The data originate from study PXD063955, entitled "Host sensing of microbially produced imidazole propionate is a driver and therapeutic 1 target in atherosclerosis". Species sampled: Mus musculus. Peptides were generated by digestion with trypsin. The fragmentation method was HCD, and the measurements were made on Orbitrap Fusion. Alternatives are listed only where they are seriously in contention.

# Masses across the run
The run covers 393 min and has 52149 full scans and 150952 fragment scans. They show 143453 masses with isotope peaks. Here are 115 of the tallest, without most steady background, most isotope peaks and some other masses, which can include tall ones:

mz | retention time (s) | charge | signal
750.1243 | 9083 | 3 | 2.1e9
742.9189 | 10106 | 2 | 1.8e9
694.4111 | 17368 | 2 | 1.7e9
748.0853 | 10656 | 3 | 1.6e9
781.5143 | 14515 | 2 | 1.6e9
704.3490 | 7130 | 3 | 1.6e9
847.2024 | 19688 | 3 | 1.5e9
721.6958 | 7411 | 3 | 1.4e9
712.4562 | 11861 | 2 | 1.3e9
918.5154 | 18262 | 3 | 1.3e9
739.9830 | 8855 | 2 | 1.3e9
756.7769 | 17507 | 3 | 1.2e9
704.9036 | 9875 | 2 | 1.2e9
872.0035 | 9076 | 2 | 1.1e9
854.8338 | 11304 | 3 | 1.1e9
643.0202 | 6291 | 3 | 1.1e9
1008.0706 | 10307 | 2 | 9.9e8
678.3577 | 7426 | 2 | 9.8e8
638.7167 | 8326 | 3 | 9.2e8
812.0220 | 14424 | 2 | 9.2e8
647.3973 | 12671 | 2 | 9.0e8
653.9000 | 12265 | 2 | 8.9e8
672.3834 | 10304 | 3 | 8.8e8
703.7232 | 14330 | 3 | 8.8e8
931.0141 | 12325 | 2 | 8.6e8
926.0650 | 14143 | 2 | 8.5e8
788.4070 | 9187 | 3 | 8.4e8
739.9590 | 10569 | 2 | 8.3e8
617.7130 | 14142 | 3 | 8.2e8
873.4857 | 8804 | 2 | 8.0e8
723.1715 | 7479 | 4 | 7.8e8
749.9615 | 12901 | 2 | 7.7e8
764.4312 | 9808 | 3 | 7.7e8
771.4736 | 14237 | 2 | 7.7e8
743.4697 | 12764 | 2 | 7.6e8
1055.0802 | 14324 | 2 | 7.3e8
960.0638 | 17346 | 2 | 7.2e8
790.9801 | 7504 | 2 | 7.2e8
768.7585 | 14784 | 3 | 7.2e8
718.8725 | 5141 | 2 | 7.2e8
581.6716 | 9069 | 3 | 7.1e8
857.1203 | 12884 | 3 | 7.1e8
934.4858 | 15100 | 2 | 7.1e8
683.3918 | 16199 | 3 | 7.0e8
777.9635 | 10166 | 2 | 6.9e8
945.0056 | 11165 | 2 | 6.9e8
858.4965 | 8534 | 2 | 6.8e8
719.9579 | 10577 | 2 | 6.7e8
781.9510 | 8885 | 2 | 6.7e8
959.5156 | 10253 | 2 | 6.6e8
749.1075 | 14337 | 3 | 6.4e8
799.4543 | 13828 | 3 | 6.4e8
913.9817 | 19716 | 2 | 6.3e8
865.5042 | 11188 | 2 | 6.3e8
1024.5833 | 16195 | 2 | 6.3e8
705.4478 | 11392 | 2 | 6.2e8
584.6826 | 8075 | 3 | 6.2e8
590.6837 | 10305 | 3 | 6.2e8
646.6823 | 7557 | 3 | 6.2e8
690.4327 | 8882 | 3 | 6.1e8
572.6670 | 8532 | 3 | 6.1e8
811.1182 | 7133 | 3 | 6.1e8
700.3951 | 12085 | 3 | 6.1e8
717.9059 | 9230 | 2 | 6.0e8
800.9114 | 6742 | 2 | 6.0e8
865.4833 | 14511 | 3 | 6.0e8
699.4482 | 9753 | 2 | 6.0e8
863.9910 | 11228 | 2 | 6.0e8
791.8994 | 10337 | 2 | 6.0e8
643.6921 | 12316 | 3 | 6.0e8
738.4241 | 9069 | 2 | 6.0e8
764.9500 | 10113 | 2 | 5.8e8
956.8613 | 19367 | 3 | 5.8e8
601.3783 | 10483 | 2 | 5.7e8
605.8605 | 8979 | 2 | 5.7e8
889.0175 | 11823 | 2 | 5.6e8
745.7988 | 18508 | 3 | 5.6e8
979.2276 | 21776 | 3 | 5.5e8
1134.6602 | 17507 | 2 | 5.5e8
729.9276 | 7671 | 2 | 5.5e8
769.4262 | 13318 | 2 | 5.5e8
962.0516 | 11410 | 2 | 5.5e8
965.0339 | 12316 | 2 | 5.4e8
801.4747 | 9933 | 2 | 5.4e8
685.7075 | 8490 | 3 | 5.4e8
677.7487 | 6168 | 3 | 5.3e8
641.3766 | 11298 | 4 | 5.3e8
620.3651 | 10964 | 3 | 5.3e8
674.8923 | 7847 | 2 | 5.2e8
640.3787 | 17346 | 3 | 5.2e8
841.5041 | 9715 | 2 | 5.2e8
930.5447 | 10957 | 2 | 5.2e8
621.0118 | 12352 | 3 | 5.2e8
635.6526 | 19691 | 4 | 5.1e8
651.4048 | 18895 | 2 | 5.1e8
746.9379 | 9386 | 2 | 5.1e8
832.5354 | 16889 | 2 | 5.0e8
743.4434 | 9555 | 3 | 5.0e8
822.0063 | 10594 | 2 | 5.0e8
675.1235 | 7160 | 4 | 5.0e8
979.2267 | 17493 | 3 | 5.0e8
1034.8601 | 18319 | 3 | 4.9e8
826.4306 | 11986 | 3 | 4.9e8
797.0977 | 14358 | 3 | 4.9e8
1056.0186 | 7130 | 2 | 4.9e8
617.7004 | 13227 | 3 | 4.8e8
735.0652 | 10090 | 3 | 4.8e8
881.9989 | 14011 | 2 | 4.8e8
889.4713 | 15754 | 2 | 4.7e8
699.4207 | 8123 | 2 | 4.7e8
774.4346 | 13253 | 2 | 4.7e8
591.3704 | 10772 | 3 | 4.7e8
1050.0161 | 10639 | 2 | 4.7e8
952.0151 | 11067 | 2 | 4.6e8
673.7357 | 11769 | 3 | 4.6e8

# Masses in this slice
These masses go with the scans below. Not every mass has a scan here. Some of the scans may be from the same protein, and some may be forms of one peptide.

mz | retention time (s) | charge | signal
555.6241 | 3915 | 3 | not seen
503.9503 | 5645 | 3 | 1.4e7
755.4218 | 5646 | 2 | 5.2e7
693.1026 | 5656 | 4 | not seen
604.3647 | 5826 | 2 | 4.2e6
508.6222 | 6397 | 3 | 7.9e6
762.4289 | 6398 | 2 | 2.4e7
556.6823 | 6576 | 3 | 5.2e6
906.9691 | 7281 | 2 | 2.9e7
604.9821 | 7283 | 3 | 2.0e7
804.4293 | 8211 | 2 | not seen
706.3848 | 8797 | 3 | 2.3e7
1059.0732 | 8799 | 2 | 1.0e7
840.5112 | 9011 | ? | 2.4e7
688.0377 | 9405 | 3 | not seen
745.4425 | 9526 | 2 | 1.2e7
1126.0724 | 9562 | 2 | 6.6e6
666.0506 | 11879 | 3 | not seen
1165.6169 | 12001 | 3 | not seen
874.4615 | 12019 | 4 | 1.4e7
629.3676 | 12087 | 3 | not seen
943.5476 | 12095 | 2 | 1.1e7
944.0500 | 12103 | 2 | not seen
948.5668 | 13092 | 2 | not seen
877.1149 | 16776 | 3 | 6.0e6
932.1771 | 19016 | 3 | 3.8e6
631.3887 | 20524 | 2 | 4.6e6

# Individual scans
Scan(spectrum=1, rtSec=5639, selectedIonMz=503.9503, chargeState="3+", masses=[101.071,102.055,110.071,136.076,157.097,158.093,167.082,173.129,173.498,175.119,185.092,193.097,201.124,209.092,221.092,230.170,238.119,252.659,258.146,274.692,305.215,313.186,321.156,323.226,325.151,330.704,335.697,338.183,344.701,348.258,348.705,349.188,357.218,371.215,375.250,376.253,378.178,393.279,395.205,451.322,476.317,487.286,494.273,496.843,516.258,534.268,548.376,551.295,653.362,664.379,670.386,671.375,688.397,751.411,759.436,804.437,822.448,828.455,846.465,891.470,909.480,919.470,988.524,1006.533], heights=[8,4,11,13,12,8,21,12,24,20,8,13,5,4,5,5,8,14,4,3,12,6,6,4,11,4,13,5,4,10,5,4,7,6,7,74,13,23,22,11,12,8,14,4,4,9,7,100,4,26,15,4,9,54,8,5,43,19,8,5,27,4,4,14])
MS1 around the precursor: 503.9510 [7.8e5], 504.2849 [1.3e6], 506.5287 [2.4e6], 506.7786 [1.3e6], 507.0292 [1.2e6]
Peak assignments:
101.071	immonium Q
136.076	immonium Y
157.097	int GV
158.093	y1-NH3+
167.082	int PS-H2O
173.129	int SL-CO
175.119	y1+
185.092	int PS
193.097	int GY-CO
201.124	int SL
221.092	int GY
258.146	int SLG
305.215	cleaved tag
321.156	y2-NH3+
338.183	y2+
348.258	a1+
376.253	b1+
378.178	y3-NH3+
395.205	y3+
476.317	a2+
487.286	b2-NH3+
494.273	y4+
534.268	y5-NH3+
551.295	y5+
664.379	y6+
670.386	b4-H2O+
671.375	b4-NH3+
688.397	b4+
751.411	y7+
759.436	b5+
804.437	y8-H2O+
822.448	y8+
828.455	b6-H2O+
846.465	b6+
891.470	y9-H2O+
909.480	y9+
988.524	y10-H2O+
1006.533	y10+
Suggested sequence: [TMTpro]-AQPSASLGVGYR
How sure: confident, 99%
From: RNA-binding protein 14 (Rbm14, Q8C2Q3)

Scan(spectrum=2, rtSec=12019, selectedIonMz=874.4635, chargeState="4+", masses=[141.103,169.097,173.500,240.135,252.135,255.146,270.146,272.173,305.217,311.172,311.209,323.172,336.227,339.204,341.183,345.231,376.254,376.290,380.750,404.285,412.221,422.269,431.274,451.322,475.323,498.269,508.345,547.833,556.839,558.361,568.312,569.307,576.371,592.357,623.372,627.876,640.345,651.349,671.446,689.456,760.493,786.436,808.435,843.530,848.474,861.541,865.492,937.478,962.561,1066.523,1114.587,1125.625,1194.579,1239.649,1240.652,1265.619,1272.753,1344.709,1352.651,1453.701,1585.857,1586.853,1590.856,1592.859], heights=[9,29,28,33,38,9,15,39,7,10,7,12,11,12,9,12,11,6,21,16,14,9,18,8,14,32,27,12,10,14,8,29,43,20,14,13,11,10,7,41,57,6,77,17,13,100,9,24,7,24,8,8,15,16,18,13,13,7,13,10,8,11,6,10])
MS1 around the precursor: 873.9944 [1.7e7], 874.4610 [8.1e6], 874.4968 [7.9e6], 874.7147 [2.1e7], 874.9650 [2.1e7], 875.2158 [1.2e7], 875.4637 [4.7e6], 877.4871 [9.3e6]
Peak assignments:
141.103	int PA-CO
169.097	int PA
240.135	int AAP
252.135	int ATP-H2O
255.146	y2-NH3+
270.146	int ATP
272.173	y2+
305.217	cleaved tag
311.172	int AAPA
339.204	int PAAV
341.183	int ATPA
376.254	b1+
412.221	int PATAA
475.323	b2+
498.269	y4+
558.361	b3-H2O+
569.307	y5+
576.371	b3+
640.345	y6+
671.446	b4-H2O+
689.456	b4+
760.493	b5+
808.435	y8+
843.530	b6-H2O+
861.541	b6+
937.478	y9+
1066.523	y10+
1194.579	y11+
1265.619	y12+
1272.753	b11+
1352.651	y13+
1453.701	y14+
Suggested sequence: [TMTpro]-AVTIATPATAAPAAVSAATTTSAQEEPAAAPEPR
How sure: confident, 99%
From: Serine/arginine repetitive matrix protein 1 (Srrm1, Q52KI8)

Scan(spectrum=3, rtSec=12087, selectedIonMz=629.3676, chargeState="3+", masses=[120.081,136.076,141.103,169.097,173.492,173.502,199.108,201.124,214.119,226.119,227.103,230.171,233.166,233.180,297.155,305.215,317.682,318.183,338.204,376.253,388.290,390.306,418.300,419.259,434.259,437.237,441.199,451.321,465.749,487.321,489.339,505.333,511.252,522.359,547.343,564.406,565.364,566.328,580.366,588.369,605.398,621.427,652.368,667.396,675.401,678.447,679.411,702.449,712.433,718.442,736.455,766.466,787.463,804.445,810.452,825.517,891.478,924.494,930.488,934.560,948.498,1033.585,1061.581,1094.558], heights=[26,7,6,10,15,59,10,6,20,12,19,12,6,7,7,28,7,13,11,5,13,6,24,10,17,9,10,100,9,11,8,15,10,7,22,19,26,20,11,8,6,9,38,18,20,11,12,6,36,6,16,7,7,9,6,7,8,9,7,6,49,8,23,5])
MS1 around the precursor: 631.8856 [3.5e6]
Peak assignments:
120.081	immonium F
305.215	cleaved tag
434.259	b1+
451.321	y1+
547.343	b2+
565.364	y2+
675.401	b3+
712.433	y3+
804.445	b4+
825.517	y4+
891.478	b5+
930.488	b6-H2O+
948.498	b6+
1033.585	a7+
1061.581	b7+
Suggested sequence: [TMTpro]-ELQESGLIFNK[TMTpro]
How sure: confident, 99%
From: Surfeit locus protein 6 (Surf6, P70279)

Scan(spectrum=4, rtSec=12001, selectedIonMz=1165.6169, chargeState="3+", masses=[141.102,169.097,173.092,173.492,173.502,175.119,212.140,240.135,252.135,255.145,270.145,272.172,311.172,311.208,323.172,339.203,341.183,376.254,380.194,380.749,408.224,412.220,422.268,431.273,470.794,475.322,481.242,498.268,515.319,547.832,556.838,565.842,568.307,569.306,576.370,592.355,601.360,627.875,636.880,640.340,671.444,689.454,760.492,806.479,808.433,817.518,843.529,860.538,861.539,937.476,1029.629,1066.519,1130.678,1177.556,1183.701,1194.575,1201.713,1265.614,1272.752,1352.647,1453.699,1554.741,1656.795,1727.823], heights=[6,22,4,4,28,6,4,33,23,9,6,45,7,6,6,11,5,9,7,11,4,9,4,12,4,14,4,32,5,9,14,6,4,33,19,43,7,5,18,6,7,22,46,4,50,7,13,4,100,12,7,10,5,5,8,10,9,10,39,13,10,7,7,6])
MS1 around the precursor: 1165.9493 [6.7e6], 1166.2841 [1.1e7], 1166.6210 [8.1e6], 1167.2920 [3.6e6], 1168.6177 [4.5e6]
The same neutral mass as scan 2, in a different charge state and at about the same time. Recurring here: scan 2's y6+, y8+, y9+, y10+, y11+, y12+, y13+ and y14+.
Peak assignments:
141.102	int PA-CO
169.097	int PA
173.092	int AT
175.119	y1+
240.135	int AAP
252.135	int ATP-H2O
255.145	y2-NH3+
270.145	int ATP
272.172	y2+
311.172	int AAPA
339.203	int PAAV
341.183	int ATPA
376.254	b1+
408.224	int PAAAP
412.220	int PATAA
475.322	b2+
481.242	y4-NH3+
498.268	y4+
569.306	y5+
576.370	b3+
640.340	y6+
671.444	b4-H2O+
689.454	b4+
760.492	b5+
808.433	y8+
843.529	b6-H2O+
861.539	b6+
937.476	y9+
1029.629	b8+
1066.519	y10+
1130.678	b9+
1177.556	y11-NH3+
1183.701	b10-H2O+
1194.575	y11+
1201.713	b10+
1265.614	y12+
1272.752	b11+
1352.647	y13+
1453.699	y14+
1554.741	y15+
Suggested sequence: [TMTpro]-AVTIATPATAAPAAVSAATTTSAQEEPAAAPEPR
How sure: confident, 99%
From: Serine/arginine repetitive matrix protein 1 (Srrm1, Q52KI8)

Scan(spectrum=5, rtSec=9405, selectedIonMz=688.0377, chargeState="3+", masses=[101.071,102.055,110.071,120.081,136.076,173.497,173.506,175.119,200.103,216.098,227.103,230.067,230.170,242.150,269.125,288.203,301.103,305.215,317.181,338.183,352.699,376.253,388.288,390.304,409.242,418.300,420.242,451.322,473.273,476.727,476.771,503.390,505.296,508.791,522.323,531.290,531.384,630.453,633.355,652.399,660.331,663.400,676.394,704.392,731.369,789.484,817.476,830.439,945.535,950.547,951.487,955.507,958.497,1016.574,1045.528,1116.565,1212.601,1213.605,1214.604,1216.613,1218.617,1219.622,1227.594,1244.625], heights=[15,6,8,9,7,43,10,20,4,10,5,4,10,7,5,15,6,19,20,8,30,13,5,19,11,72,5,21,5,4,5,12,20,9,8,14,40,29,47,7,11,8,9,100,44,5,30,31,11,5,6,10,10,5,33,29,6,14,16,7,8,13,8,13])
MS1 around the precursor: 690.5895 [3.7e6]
Peak assignments:
101.071	immonium Q
102.055	immonium E
175.119	y1+
200.103	int QA
216.098	int SQ
242.150	int LQ
288.203	y2+
305.215	cleaved tag
376.253	b1+
505.296	b2+
531.290	y4+
633.355	b3+
660.331	y5+
676.394	a4+
704.392	b4+
731.369	y6+
789.484	a5+
817.476	b5+
830.439	y7+
945.535	b6+
958.497	y8+
1016.574	b7+
1045.528	y9+
1116.565	y10+
1227.594	y11-NH3+
1244.625	y11+
Suggested sequence: [TMTpro]-AEQALQASQVAENELR isolated at M+1
How sure: confident, 99%
From: LEK1 (Cenpf, Q155P7)

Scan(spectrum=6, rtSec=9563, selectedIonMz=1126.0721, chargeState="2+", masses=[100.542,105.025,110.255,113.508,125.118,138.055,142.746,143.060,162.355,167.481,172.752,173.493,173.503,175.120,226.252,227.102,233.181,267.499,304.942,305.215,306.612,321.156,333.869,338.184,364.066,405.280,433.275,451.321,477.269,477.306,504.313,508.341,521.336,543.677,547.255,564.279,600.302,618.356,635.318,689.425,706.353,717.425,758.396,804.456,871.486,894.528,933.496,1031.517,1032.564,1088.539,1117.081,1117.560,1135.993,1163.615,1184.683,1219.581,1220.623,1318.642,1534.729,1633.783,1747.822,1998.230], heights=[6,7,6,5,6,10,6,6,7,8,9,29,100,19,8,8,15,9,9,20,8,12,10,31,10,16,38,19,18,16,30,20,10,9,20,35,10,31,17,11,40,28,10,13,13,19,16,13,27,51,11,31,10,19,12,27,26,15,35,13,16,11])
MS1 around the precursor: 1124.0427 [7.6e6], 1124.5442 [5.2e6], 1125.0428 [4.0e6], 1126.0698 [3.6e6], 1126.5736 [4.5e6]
Peak assignments:
175.120	y1+
227.102	int PE
305.215	cleaved tag
321.156	y2-NH3+
338.184	y2+
405.280	a1+
433.275	b1+
504.313	b2+
547.255	y4-NH3+
564.279	y4+
618.356	b3+
635.318	y5+
689.425	a4+
706.353	y6+
717.425	b4+
804.456	b5+
933.496	b6+
1031.517	y9+
1032.564	b7+
1088.539	y10+
1117.081	precursor-H2O++
1117.560	precursor-NH3++
1163.615	b8+
1219.581	y11+
1220.623	b9+
1318.642	y12+
1534.729	y14+
1633.783	y15+
1747.822	y16+
Suggested sequence: [TMTpro]-QANVSEVMGPVEAAPEYR
How sure: confident, 99%
From: U4/U6 small nuclear ribonucleoprotein Prp31 (Prpf31, Q8CCF0)

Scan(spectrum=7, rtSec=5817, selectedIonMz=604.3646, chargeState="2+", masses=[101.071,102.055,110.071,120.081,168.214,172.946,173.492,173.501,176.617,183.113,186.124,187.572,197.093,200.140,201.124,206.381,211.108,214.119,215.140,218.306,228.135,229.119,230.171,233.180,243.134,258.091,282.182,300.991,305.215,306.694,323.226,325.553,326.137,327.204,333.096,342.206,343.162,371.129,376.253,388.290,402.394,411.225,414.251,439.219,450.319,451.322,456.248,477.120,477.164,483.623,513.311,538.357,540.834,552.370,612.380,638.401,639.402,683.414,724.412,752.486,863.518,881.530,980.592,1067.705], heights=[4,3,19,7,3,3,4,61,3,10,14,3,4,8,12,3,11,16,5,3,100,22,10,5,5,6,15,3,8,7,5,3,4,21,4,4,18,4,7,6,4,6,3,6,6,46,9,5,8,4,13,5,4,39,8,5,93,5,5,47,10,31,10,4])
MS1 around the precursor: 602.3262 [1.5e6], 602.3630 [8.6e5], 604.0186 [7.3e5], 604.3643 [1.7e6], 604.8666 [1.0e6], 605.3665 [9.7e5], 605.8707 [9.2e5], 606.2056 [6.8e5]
Peak assignments:
102.055	immonium E
183.113	int LS-H2O
186.124	int NV-CO
200.140	a2+
201.124	int LS
211.108	b2-NH3+
214.119	int NV
215.140	int EL-CO
228.135	b2+
229.119	int VE
243.134	int EL
305.215	cleaved tag
327.204	b3+
342.206	int VEL
343.162	int NVE
439.219	b4-NH3+
451.322	y1+
456.248	b4+
552.370	y2+
639.402	y3+
752.486	y4+
863.518	y5-H2O+
881.530	y5+
980.592	y6+
Suggested sequence: INVELSTK[TMTpro]
How sure: confident, 99%
From: RNA-binding protein 14 (Rbm14, Q8C2Q3)

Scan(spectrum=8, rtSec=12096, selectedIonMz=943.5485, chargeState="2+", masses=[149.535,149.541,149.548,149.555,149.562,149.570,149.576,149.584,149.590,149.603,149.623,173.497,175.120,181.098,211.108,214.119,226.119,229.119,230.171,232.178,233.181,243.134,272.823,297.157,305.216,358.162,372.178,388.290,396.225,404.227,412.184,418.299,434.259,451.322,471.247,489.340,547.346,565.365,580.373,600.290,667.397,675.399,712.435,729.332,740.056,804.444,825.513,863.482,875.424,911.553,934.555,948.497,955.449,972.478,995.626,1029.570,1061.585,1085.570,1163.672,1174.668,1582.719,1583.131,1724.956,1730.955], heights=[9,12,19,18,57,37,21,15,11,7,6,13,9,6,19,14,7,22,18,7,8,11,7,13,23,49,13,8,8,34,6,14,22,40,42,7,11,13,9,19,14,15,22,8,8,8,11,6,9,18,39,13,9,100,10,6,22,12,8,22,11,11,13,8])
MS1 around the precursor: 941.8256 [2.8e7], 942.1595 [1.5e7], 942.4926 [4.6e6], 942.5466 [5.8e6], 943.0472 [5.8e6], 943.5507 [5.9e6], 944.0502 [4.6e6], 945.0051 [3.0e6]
Same neutral mass as scan 3, in a different charge state and at about the same time. Shared peaks include that scan's b3+, b4+, b6+, b7+, y1+, y2+, y3+ and y4+.
Peak assignments:
305.216	cleaved tag
434.259	b1+
451.322	y1+
547.346	b2+
565.365	y2+
675.399	b3+
712.435	y3+
804.444	b4+
825.513	y4+
948.497	b6+
995.626	y6+
1061.585	b7+
1174.668	b8+
Suggested sequence: [TMTpro]-ELQESGLIFNK[TMTpro]
How sure: confident, 99%
From: Surfeit locus protein 6 (Surf6, P70279)

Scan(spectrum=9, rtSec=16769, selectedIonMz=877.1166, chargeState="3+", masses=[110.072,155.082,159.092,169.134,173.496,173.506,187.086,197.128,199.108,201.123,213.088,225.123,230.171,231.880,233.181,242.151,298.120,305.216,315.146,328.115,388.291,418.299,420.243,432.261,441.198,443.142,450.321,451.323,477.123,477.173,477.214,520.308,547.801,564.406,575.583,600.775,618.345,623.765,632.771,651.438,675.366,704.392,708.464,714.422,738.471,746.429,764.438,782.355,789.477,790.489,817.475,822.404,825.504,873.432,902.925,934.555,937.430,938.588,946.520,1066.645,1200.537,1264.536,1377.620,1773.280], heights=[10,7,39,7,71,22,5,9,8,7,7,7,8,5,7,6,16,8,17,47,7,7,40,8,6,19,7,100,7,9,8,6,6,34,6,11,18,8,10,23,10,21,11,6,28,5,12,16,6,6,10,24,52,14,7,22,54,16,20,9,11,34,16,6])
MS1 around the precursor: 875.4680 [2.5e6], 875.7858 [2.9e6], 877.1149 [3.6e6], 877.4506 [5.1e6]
Peak assignments:
159.092	immonium W
199.108	int PT
201.123	int LS
213.088	int DP
242.151	int QL
305.216	cleaved tag
315.146	int WQ
328.115	int DPD
420.243	b1+
441.198	int PDDI
443.142	int DPDD
451.323	y1+
564.406	y2+
618.345	b3+
651.438	y3+
675.366	b4+
738.471	y4+
822.404	b5+
825.504	y5+
873.432	b6-CH4SO+
937.430	b6+
938.588	y6+
1066.645	y7+
1200.537	b9-CH4SO+
1264.536	b9+
1377.620	b10+
Suggested sequence: [TMTpro]-DPTGM[Oxidation]DPDDIWQLSSSLK[TMTpro]
How sure: confident, 99%
From: Signal peptidase complex subunit 2 (Spcs2, Q9CYN2)

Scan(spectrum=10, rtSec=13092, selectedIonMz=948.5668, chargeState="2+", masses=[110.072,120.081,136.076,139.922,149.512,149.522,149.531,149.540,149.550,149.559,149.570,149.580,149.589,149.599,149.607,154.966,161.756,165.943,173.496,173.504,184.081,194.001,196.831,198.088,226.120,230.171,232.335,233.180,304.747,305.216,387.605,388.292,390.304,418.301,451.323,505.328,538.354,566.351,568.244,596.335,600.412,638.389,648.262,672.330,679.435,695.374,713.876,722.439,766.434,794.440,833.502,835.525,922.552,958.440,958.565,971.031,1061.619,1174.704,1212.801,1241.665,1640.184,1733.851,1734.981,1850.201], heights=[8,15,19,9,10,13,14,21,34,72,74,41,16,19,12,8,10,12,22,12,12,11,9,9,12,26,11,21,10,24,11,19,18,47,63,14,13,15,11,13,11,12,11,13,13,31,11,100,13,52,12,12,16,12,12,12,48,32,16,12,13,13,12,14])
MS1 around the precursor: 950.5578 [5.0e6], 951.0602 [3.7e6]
Peak assignments:
305.216	cleaved tag
390.304	a1+
418.301	b1+
451.323	y1+
505.328	b2+
538.354	y2+
600.412	b3-H2O+
722.439	y4+
835.525	y5+
1061.619	b8+
1174.704	b9+
Suggested sequence: [TMTpro]-LSLSEGGLIPSSK[TMTpro]
How sure: confident, 99%
From: Charged multivesicular body protein 7 (Chmp7, Q8R1T1)

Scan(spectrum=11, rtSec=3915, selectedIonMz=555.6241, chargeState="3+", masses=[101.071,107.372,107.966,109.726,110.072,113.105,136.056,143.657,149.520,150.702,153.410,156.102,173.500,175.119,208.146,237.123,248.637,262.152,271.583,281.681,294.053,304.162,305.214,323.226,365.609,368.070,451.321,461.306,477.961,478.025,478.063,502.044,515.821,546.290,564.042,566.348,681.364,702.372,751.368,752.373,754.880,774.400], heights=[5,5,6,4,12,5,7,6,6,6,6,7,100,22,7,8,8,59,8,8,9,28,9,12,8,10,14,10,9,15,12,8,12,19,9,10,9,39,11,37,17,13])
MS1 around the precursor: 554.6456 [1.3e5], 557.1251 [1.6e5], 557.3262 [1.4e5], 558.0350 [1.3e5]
Peak assignments: -
Suggested sequence: no reliable match

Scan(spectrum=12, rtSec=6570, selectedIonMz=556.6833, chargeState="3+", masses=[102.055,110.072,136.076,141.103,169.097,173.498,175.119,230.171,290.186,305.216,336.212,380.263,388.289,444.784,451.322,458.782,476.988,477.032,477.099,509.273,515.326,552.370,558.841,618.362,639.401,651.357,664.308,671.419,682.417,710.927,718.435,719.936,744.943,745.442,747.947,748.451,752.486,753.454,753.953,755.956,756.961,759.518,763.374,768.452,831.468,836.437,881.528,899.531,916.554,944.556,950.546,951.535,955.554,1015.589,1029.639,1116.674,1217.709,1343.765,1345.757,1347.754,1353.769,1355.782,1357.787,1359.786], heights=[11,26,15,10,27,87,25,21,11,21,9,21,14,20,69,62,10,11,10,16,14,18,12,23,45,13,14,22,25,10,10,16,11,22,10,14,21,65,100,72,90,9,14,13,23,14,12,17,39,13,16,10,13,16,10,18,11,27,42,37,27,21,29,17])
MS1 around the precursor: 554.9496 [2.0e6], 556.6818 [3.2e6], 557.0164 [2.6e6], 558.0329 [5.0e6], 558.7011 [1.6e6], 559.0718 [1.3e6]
Relative to scan 7, the neutral mass is about 460.31 Da heavier. The peaks in common include that scan's y1+, y2+, y3+, y4+ and y5+. Shifted by that mass: that scan's b4+ to 916.554 (b5+ here).
Peak assignments:
102.055	immonium E
305.216	cleaved tag
336.212	b3-NH3++
451.322	y1+
458.782	b5++
515.326	b6++
552.370	y2+
558.841	b7++
639.401	y3+
671.419	b3-NH3+
752.486	y4+
881.528	y5+
899.531	b5-NH3+
916.554	b5+
1029.639	b6+
1116.674	b7+
Suggested sequence: [TMTpro]-RINVELSTK[TMTpro]
How sure: confident, 99%
From: RNA-binding protein 14 (Rbm14, Q8C2Q3)

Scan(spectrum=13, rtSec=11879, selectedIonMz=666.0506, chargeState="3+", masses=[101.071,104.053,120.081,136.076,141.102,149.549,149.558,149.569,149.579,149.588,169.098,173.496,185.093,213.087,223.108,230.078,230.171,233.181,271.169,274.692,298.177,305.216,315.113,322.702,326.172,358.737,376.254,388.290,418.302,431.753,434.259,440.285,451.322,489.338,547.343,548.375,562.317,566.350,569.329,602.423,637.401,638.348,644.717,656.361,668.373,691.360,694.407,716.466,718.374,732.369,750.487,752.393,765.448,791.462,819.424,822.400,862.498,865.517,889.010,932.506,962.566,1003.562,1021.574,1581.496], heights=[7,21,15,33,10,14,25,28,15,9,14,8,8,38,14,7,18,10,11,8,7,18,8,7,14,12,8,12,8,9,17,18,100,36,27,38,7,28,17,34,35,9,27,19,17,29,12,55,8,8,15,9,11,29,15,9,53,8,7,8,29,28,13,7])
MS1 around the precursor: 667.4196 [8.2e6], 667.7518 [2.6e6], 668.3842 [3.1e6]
Peak assignments:
101.071	immonium Q
104.053	immonium M
298.177	int SLP
305.216	cleaved tag
376.254	b1+
431.753	y5++
451.322	y1+
489.338	b2+
566.350	y2+
602.423	b3+
694.407	y3+
716.466	b4+
765.448	y4+
862.498	y5+
1003.562	b7-H2O+
1021.574	b7+
Suggested sequence: [TMTpro]-ALINMSSLPAQDK[TMTpro]
How sure: confident, 99%
From: Nuclear cap-binding protein subunit 3 (Ncbp3, Q8BZR9)
Probably co-isolated: [TMTpro]-TYSYLTPDLWK[TMTpro] [z=3] - b2+ 569.329, y2+ 637.401, b3+ 656.361, y3+ 750.487, b4+ 819.424, y4+ 865.517, b5+ 932.506, y5+ 962.566

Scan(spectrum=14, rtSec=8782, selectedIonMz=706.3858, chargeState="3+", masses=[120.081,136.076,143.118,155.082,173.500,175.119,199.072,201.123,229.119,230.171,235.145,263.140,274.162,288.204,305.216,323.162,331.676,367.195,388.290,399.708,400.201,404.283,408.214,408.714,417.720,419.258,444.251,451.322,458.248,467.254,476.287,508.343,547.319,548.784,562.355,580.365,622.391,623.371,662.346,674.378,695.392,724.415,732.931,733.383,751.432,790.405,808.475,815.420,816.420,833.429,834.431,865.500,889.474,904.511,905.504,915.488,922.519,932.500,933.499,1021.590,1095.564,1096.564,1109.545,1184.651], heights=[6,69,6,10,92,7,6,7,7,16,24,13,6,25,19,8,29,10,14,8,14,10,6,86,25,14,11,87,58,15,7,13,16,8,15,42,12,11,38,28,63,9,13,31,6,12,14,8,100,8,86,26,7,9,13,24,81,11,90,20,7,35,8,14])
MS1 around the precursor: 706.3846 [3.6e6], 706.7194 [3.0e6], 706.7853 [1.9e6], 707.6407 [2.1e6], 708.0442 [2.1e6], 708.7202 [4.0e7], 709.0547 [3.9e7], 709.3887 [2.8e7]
Peak assignments:
136.076	immonium Y
201.123	int TV
229.119	int LD
235.145	int VY-CO
263.140	int VY
305.216	cleaved tag
419.258	b1+
451.322	y1+
547.319	b2+
562.355	y2-H2O+
580.365	y2+
662.346	b3+
695.392	y3+
733.383	b4+
808.475	y4+
816.420	b5-H2O+
834.431	b5+
865.500	y5+
904.511	y6-H2O+
905.504	a6+
915.488	b6-H2O+
922.519	y6+
933.499	b6+
1021.590	y7+
1096.564	b7+
1184.651	y8+
Suggested sequence: [TMTpro]-NQDATVYVGGLDEK[TMTpro]
How sure: confident, 99%
From: Splicing factor 3B subunit 4 (Sf3b4, Q8QZY9)

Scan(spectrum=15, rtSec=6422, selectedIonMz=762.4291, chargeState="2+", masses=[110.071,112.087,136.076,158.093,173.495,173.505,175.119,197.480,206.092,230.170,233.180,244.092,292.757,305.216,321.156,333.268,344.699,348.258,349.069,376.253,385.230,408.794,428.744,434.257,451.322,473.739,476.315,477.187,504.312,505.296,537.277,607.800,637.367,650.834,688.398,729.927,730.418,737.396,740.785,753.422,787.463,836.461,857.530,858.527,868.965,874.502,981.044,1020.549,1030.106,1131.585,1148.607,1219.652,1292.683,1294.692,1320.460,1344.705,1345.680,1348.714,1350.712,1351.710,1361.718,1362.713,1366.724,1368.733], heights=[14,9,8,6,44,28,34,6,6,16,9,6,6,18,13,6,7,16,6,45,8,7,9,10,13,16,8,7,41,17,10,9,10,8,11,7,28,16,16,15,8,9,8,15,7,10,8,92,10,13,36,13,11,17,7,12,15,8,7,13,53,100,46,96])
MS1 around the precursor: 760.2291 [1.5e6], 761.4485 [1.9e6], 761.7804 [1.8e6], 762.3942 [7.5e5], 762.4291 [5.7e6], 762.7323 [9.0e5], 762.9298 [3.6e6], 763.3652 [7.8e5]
Peak assignments:
112.087	immonium R-NH3
136.076	immonium Y
158.093	y1-NH3+
175.119	y1+
305.216	cleaved tag
321.156	y2-NH3+
348.258	a1+
376.253	b1+
476.315	a2+
504.312	b2+
537.277	y5+
688.398	b4+
737.396	y7+
753.422	precursor-H2O++
787.463	b5+
836.461	y8+
874.502	b6+
1020.549	y10+
1131.585	y11-NH3+
1148.607	y11+
Suggested sequence: [TMTpro]-AQPSVSLGAAYR
How sure: confident, 99%
From: RNA-binding protein 14 (Rbm14, Q8C2Q3)

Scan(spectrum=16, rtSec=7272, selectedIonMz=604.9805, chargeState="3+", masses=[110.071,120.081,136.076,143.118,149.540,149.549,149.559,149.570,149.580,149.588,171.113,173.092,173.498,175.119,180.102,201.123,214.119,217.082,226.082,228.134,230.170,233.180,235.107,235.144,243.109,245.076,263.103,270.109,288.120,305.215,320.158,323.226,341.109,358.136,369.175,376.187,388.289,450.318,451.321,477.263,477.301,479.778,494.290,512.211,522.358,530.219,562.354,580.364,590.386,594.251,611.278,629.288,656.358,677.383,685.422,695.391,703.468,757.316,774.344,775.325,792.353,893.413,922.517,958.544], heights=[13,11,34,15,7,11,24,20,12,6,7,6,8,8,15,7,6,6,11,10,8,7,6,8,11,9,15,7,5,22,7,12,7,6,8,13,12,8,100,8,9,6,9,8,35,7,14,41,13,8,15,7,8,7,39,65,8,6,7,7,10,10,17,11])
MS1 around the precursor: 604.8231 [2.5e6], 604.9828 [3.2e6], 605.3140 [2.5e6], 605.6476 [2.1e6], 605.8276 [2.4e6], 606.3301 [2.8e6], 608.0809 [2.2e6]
Against scan 14, the neutral mass is about 304.22 Da lighter. The peaks in common include scan 14's y1+, y2+, y3+ and y6+. Moved by the same mass: that scan's b2+ to 243.109, b3+ to 358.136, b5+ to 530.219, b6+ to 629.288, b7+ to 792.353.
Peak assignments:
136.076	immonium Y
143.118	int GL-CO
171.113	int GL
173.092	int AT
201.123	int TV
214.119	int VGG
217.082	int DE-CO
226.082	b2-NH3+
228.134	int GGL
243.109	b2+
245.076	int DE
270.109	int DAT-H2O
288.120	int DAT
305.215	cleaved tag
341.109	b3-NH3+
358.136	b3+
451.321	y1+
512.211	b5-H2O+
530.219	b5+
562.354	y2-H2O+
580.364	y2+
611.278	b6-H2O+
629.288	b6+
677.383	y3-H2O+
695.391	y3+
774.344	b7-H2O+
775.325	b7-NH3+
792.353	b7+
922.517	y6+
Suggested sequence: NQDATVYVGGLDEK[TMTpro]
How sure: confident, 99%
From: Splicing factor 3B subunit 4 (Sf3b4, Q8QZY9)

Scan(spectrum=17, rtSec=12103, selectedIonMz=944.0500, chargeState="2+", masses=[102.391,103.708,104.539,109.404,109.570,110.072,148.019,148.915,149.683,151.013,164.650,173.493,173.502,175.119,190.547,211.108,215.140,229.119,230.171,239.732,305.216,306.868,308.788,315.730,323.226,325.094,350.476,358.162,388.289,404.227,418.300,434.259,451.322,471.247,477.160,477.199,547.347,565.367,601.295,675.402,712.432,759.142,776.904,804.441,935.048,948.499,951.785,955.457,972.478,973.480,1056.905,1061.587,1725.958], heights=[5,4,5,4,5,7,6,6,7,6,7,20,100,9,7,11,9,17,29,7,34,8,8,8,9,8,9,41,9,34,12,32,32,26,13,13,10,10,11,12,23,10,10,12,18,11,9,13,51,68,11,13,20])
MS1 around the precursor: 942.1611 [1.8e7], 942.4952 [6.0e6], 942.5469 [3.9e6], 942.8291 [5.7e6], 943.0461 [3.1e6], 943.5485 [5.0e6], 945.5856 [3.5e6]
Peak assignments:
305.216	cleaved tag
434.259	b1+
451.322	y1+
547.347	b2+
565.367	y2+
675.402	b3+
712.432	y3+
804.441	b4+
935.048	precursor-NH3++
948.499	b6+
1061.587	b7+
Suggested sequence: [TMTpro]-ELQESGLIFNK[TMTpro] isolated at M+1
How sure: confident, 99%
From: Surfeit locus protein 6 (Surf6, P70279)

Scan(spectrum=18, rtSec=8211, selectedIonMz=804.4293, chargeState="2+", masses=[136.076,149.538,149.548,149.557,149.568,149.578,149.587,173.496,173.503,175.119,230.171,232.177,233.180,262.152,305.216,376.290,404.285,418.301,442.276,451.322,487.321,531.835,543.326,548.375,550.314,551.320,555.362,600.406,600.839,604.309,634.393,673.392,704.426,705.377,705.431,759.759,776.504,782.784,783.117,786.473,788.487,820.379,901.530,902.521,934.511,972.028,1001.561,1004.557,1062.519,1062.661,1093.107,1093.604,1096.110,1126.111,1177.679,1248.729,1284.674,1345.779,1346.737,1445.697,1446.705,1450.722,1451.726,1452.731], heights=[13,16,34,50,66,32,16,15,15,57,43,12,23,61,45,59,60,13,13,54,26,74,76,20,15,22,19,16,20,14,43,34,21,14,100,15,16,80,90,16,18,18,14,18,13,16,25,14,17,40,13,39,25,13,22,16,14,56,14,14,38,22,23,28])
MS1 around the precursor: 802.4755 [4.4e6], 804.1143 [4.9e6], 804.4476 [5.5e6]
Peak assignments:
175.119	y1+
262.152	y2+
305.216	cleaved tag
418.301	b1+
604.309	y5+
788.487	b4+
820.379	y7+
1004.557	b6+
1062.519	y9+
1346.737	b9+
Suggested sequence: [TMTpro]-LQLESELNDSR
How sure: probable, 90%
From: LEK1 (Cenpf, Q155P7)
Probably co-isolated: [TMTpro]-VM[Oxidation]LGETNPADSK[TMTpro]PGTIR [z=3] - y5+ 543.326, b2+ 551.320, y7+ 1062.661, y9+ 1248.729, y10+ 1345.779

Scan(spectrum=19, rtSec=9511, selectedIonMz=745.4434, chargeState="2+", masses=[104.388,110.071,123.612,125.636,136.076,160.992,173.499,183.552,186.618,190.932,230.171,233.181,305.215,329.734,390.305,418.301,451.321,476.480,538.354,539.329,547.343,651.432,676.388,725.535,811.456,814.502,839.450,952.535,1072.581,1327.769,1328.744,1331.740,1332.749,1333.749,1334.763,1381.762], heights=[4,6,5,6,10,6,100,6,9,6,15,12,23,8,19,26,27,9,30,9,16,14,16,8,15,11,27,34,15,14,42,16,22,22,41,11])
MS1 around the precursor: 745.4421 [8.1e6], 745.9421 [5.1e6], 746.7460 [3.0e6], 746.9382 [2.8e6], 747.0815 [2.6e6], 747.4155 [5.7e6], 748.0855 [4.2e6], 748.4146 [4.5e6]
Peak assignments:
136.076	immonium Y
305.215	cleaved tag
390.305	a1+
418.301	b1+
451.321	y1+
538.354	y2+
547.343	b2+
651.432	y3+
676.388	b3+
811.456	a4+
814.502	y4+
839.450	b4+
952.535	b5+
1072.581	y6+
Suggested sequence: [TMTpro]-IEEYISK[TMTpro]
How sure: confident, 99%
From: U4/U6 small nuclear ribonucleoprotein Prp31 (Prpf31, Q8CCF0)

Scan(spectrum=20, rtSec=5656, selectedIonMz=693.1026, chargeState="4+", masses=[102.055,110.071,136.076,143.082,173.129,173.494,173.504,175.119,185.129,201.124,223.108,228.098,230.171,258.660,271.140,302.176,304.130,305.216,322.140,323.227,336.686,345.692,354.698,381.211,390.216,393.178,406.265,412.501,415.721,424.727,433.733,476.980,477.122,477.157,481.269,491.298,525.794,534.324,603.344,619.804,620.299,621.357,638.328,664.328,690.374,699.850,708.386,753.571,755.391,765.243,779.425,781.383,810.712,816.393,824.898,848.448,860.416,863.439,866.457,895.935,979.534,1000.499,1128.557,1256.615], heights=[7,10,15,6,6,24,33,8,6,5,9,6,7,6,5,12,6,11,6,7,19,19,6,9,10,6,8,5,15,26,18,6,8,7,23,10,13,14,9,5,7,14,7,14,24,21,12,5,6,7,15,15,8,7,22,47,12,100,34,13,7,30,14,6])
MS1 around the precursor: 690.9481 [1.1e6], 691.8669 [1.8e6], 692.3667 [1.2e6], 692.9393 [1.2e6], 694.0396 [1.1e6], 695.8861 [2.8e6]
Peak assignments:
110.071	immonium H
136.076	immonium Y
143.082	int AA
173.129	int SL-CO
175.119	y1+
185.129	int LA
201.124	int SL
271.140	int AAQ
304.130	int ASY-H2O
305.216	cleaved tag
322.140	int ASY
393.178	int AASY
406.265	b1+
534.324	b2+
603.344	b3-H2O+
619.804	y11-H2O++
620.299	y11-NH3++
621.357	b3+
638.328	y6+
664.328	y12++
690.374	b4-H2O+
699.850	y13++
708.386	b4+
779.425	b5+
781.383	y14++
824.898	y15++
848.448	b6-H2O+
860.416	y16++
863.439	y8+
866.457	b6+
895.935	y17++
979.534	b7+
1000.499	y9+
1128.557	y10+
1256.615	y11+
Suggested sequence: [TMTpro]-TQSSASLAASYAAQQHPQAAASYR
How sure: confident, 99%
From: RNA-binding protein 14 (Rbm14, Q8C2Q3)

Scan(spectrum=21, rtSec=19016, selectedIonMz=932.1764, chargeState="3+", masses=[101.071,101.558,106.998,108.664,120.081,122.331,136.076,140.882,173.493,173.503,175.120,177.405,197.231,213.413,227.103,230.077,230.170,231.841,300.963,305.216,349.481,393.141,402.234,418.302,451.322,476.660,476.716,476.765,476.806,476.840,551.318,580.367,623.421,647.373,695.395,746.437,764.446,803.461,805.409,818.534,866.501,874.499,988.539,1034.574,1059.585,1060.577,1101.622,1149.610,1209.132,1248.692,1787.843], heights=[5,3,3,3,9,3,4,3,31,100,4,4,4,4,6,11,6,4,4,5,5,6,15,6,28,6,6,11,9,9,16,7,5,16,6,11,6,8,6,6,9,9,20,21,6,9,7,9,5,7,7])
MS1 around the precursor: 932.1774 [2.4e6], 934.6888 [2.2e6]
Peak assignments:
120.081	immonium F
305.216	cleaved tag
451.322	y1+
580.367	y2+
647.373	b3+
695.395	y3+
746.437	b4+
803.461	b5+
874.499	b6+
988.539	b7+
1034.574	y6+
1101.622	b8+
1149.610	y7+
1248.692	b9+
Suggested sequence: [TMTpro]-NLDVGANIFIGNLDPEIDEK[TMTpro]
How sure: confident, 99%
From: Splicing factor 3B subunit 4 (Sf3b4, Q8QZY9)

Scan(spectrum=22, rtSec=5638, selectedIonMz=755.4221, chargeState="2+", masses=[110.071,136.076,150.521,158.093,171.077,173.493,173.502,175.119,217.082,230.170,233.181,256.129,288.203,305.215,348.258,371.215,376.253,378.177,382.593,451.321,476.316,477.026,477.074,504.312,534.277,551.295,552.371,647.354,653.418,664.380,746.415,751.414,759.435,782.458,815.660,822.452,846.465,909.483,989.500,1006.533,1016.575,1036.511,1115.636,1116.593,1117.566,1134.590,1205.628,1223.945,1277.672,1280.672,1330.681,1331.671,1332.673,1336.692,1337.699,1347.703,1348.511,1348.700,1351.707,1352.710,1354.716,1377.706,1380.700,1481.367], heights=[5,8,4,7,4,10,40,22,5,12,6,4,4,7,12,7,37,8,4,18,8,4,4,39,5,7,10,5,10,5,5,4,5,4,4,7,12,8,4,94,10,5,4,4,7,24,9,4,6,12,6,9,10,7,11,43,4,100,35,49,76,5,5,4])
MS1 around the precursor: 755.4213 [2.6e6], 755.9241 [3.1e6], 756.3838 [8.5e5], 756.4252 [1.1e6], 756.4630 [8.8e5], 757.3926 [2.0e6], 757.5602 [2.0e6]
The same neutral mass as scan 1, at another charge and at about the same time. Recurring here: scan 1's b6+, y1+, y5+, y6+, y7+, y8+, y9+ and y10+.
Peak assignments:
136.076	immonium Y
158.093	y1-NH3+
175.119	y1+
256.129	int PSA
305.215	cleaved tag
348.258	a1+
376.253	b1+
378.177	y3-NH3+
476.316	a2+
504.312	b2+
551.295	y5+
647.354	y6-NH3+
664.380	y6+
746.415	precursor-H2O++
751.414	y7+
759.435	b5+
822.452	y8+
846.465	b6+
909.483	y9+
989.500	y10-NH3+
1006.533	y10+
1016.575	b8+
1115.636	b9+
1116.593	y11-H2O+
1117.566	y11-NH3+
1134.590	y11+
Suggested sequence: [TMTpro]-AQPSASLGVGYR
How sure: confident, 99%
From: RNA-binding protein 14 (Rbm14, Q8C2Q3)

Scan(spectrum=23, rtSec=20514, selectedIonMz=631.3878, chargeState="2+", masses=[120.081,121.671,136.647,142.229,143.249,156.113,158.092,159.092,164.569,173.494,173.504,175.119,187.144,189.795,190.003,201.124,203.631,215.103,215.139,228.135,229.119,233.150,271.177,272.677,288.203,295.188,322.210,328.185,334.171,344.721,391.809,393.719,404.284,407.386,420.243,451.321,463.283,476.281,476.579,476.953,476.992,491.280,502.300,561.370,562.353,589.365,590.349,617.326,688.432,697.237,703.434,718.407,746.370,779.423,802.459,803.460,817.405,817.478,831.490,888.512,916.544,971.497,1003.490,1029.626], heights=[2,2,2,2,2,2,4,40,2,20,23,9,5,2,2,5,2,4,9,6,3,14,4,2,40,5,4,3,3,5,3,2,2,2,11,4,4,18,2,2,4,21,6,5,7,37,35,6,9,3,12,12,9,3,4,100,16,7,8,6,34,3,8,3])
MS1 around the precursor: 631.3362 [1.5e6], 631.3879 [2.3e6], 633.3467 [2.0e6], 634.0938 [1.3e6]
Peak assignments:
215.139	y2-H2O+
233.150	y2+
328.185	int LVD
476.281	b2+
561.370	a3+
589.365	b3+
688.432	b4+
803.460	b5+
916.544	b6+
1029.626	b7+
Suggested sequence: [TMTpro]-GNLVDLITL
How sure: confident, 99%
From: Muskelin (Mkln1, O89050)

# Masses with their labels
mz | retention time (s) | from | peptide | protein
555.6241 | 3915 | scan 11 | unknown | -
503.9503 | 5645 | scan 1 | [TMTpro]-AQPSASLGVGYR | Rbm14
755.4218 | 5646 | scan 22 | [TMTpro]-AQPSASLGVGYR | Rbm14
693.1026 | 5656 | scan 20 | [TMTpro]-TQSSASLAASYAAQQHPQAAASYR | Rbm14
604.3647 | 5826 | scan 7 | INVELSTK[TMTpro] | Rbm14
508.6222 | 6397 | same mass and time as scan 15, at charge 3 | [TMTpro]-AQPSVSLGAAYR | Rbm14
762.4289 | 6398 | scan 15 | [TMTpro]-AQPSVSLGAAYR | Rbm14
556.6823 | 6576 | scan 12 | [TMTpro]-RINVELSTK[TMTpro] | Rbm14
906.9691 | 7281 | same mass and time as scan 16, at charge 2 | NQDATVYVGGLDEK[TMTpro] | Sf3b4
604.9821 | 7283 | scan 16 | NQDATVYVGGLDEK[TMTpro] | Sf3b4
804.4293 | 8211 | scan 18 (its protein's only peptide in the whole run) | [TMTpro]-LQLESELNDSR | Cenpf (rests on one peptide)
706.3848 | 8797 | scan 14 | [TMTpro]-NQDATVYVGGLDEK[TMTpro] | Sf3b4
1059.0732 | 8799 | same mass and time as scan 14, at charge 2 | [TMTpro]-NQDATVYVGGLDEK[TMTpro] | Sf3b4
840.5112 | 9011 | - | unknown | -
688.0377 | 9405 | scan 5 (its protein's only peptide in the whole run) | [TMTpro]-AEQALQASQVAENELR isolated at M+1 | Cenpf (rests on one peptide)
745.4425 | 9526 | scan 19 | [TMTpro]-IEEYISK[TMTpro] | Prpf31
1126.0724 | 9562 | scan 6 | [TMTpro]-QANVSEVMGPVEAAPEYR | Prpf31
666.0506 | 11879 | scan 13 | [TMTpro]-ALINMSSLPAQDK[TMTpro] | Ncbp3
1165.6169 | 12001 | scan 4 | [TMTpro]-AVTIATPATAAPAAVSAATTTSAQEEPAAAPEPR | Srrm1
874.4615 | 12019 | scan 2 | [TMTpro]-AVTIATPATAAPAAVSAATTTSAQEEPAAAPEPR | Srrm1
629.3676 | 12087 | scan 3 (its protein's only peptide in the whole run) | [TMTpro]-ELQESGLIFNK[TMTpro] | Surf6 (rests on one peptide)
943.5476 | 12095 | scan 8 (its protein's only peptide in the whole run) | [TMTpro]-ELQESGLIFNK[TMTpro] | Surf6 (rests on one peptide)
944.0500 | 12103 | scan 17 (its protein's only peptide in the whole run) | [TMTpro]-ELQESGLIFNK[TMTpro] isolated at M+1 | Surf6 (rests on one peptide)
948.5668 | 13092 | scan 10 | [TMTpro]-LSLSEGGLIPSSK[TMTpro] | Chmp7
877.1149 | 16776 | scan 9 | [TMTpro]-DPTGM[Oxidation]DPDDIWQLSSSLK[TMTpro] | Spcs2
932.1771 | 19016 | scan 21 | [TMTpro]-NLDVGANIFIGNLDPEIDEK[TMTpro] | Sf3b4
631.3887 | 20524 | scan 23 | [TMTpro]-GNLVDLITL | Mkln1

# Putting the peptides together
- Scans 1, 7, 12, 15, 20 and 22: 5 peptides of RNA-binding protein 14 (Rbm14, Q8C2Q3). These scans cover residues 141-149, 239-262 and 518-541 of its 669 residues.
- Scans 5 and 18: 2 peptides of LEK1 (Cenpf, Q155P7). These scans cover residues 456-471 and 1319-1329 of its 2997 residues.
- Scans 6 and 19: 2 peptides of U4/U6 small nuclear ribonucleoprotein Prp31 (Prpf31, Q8CCF0). These scans cover residues 67-91 of its 499 residues.
- Scans 14, 16 and 21: 2 peptides of Splicing factor 3B subunit 4 (Sf3b4, Q8QZY9). These scans cover residues 10-23 and 95-114 of its 424 residues.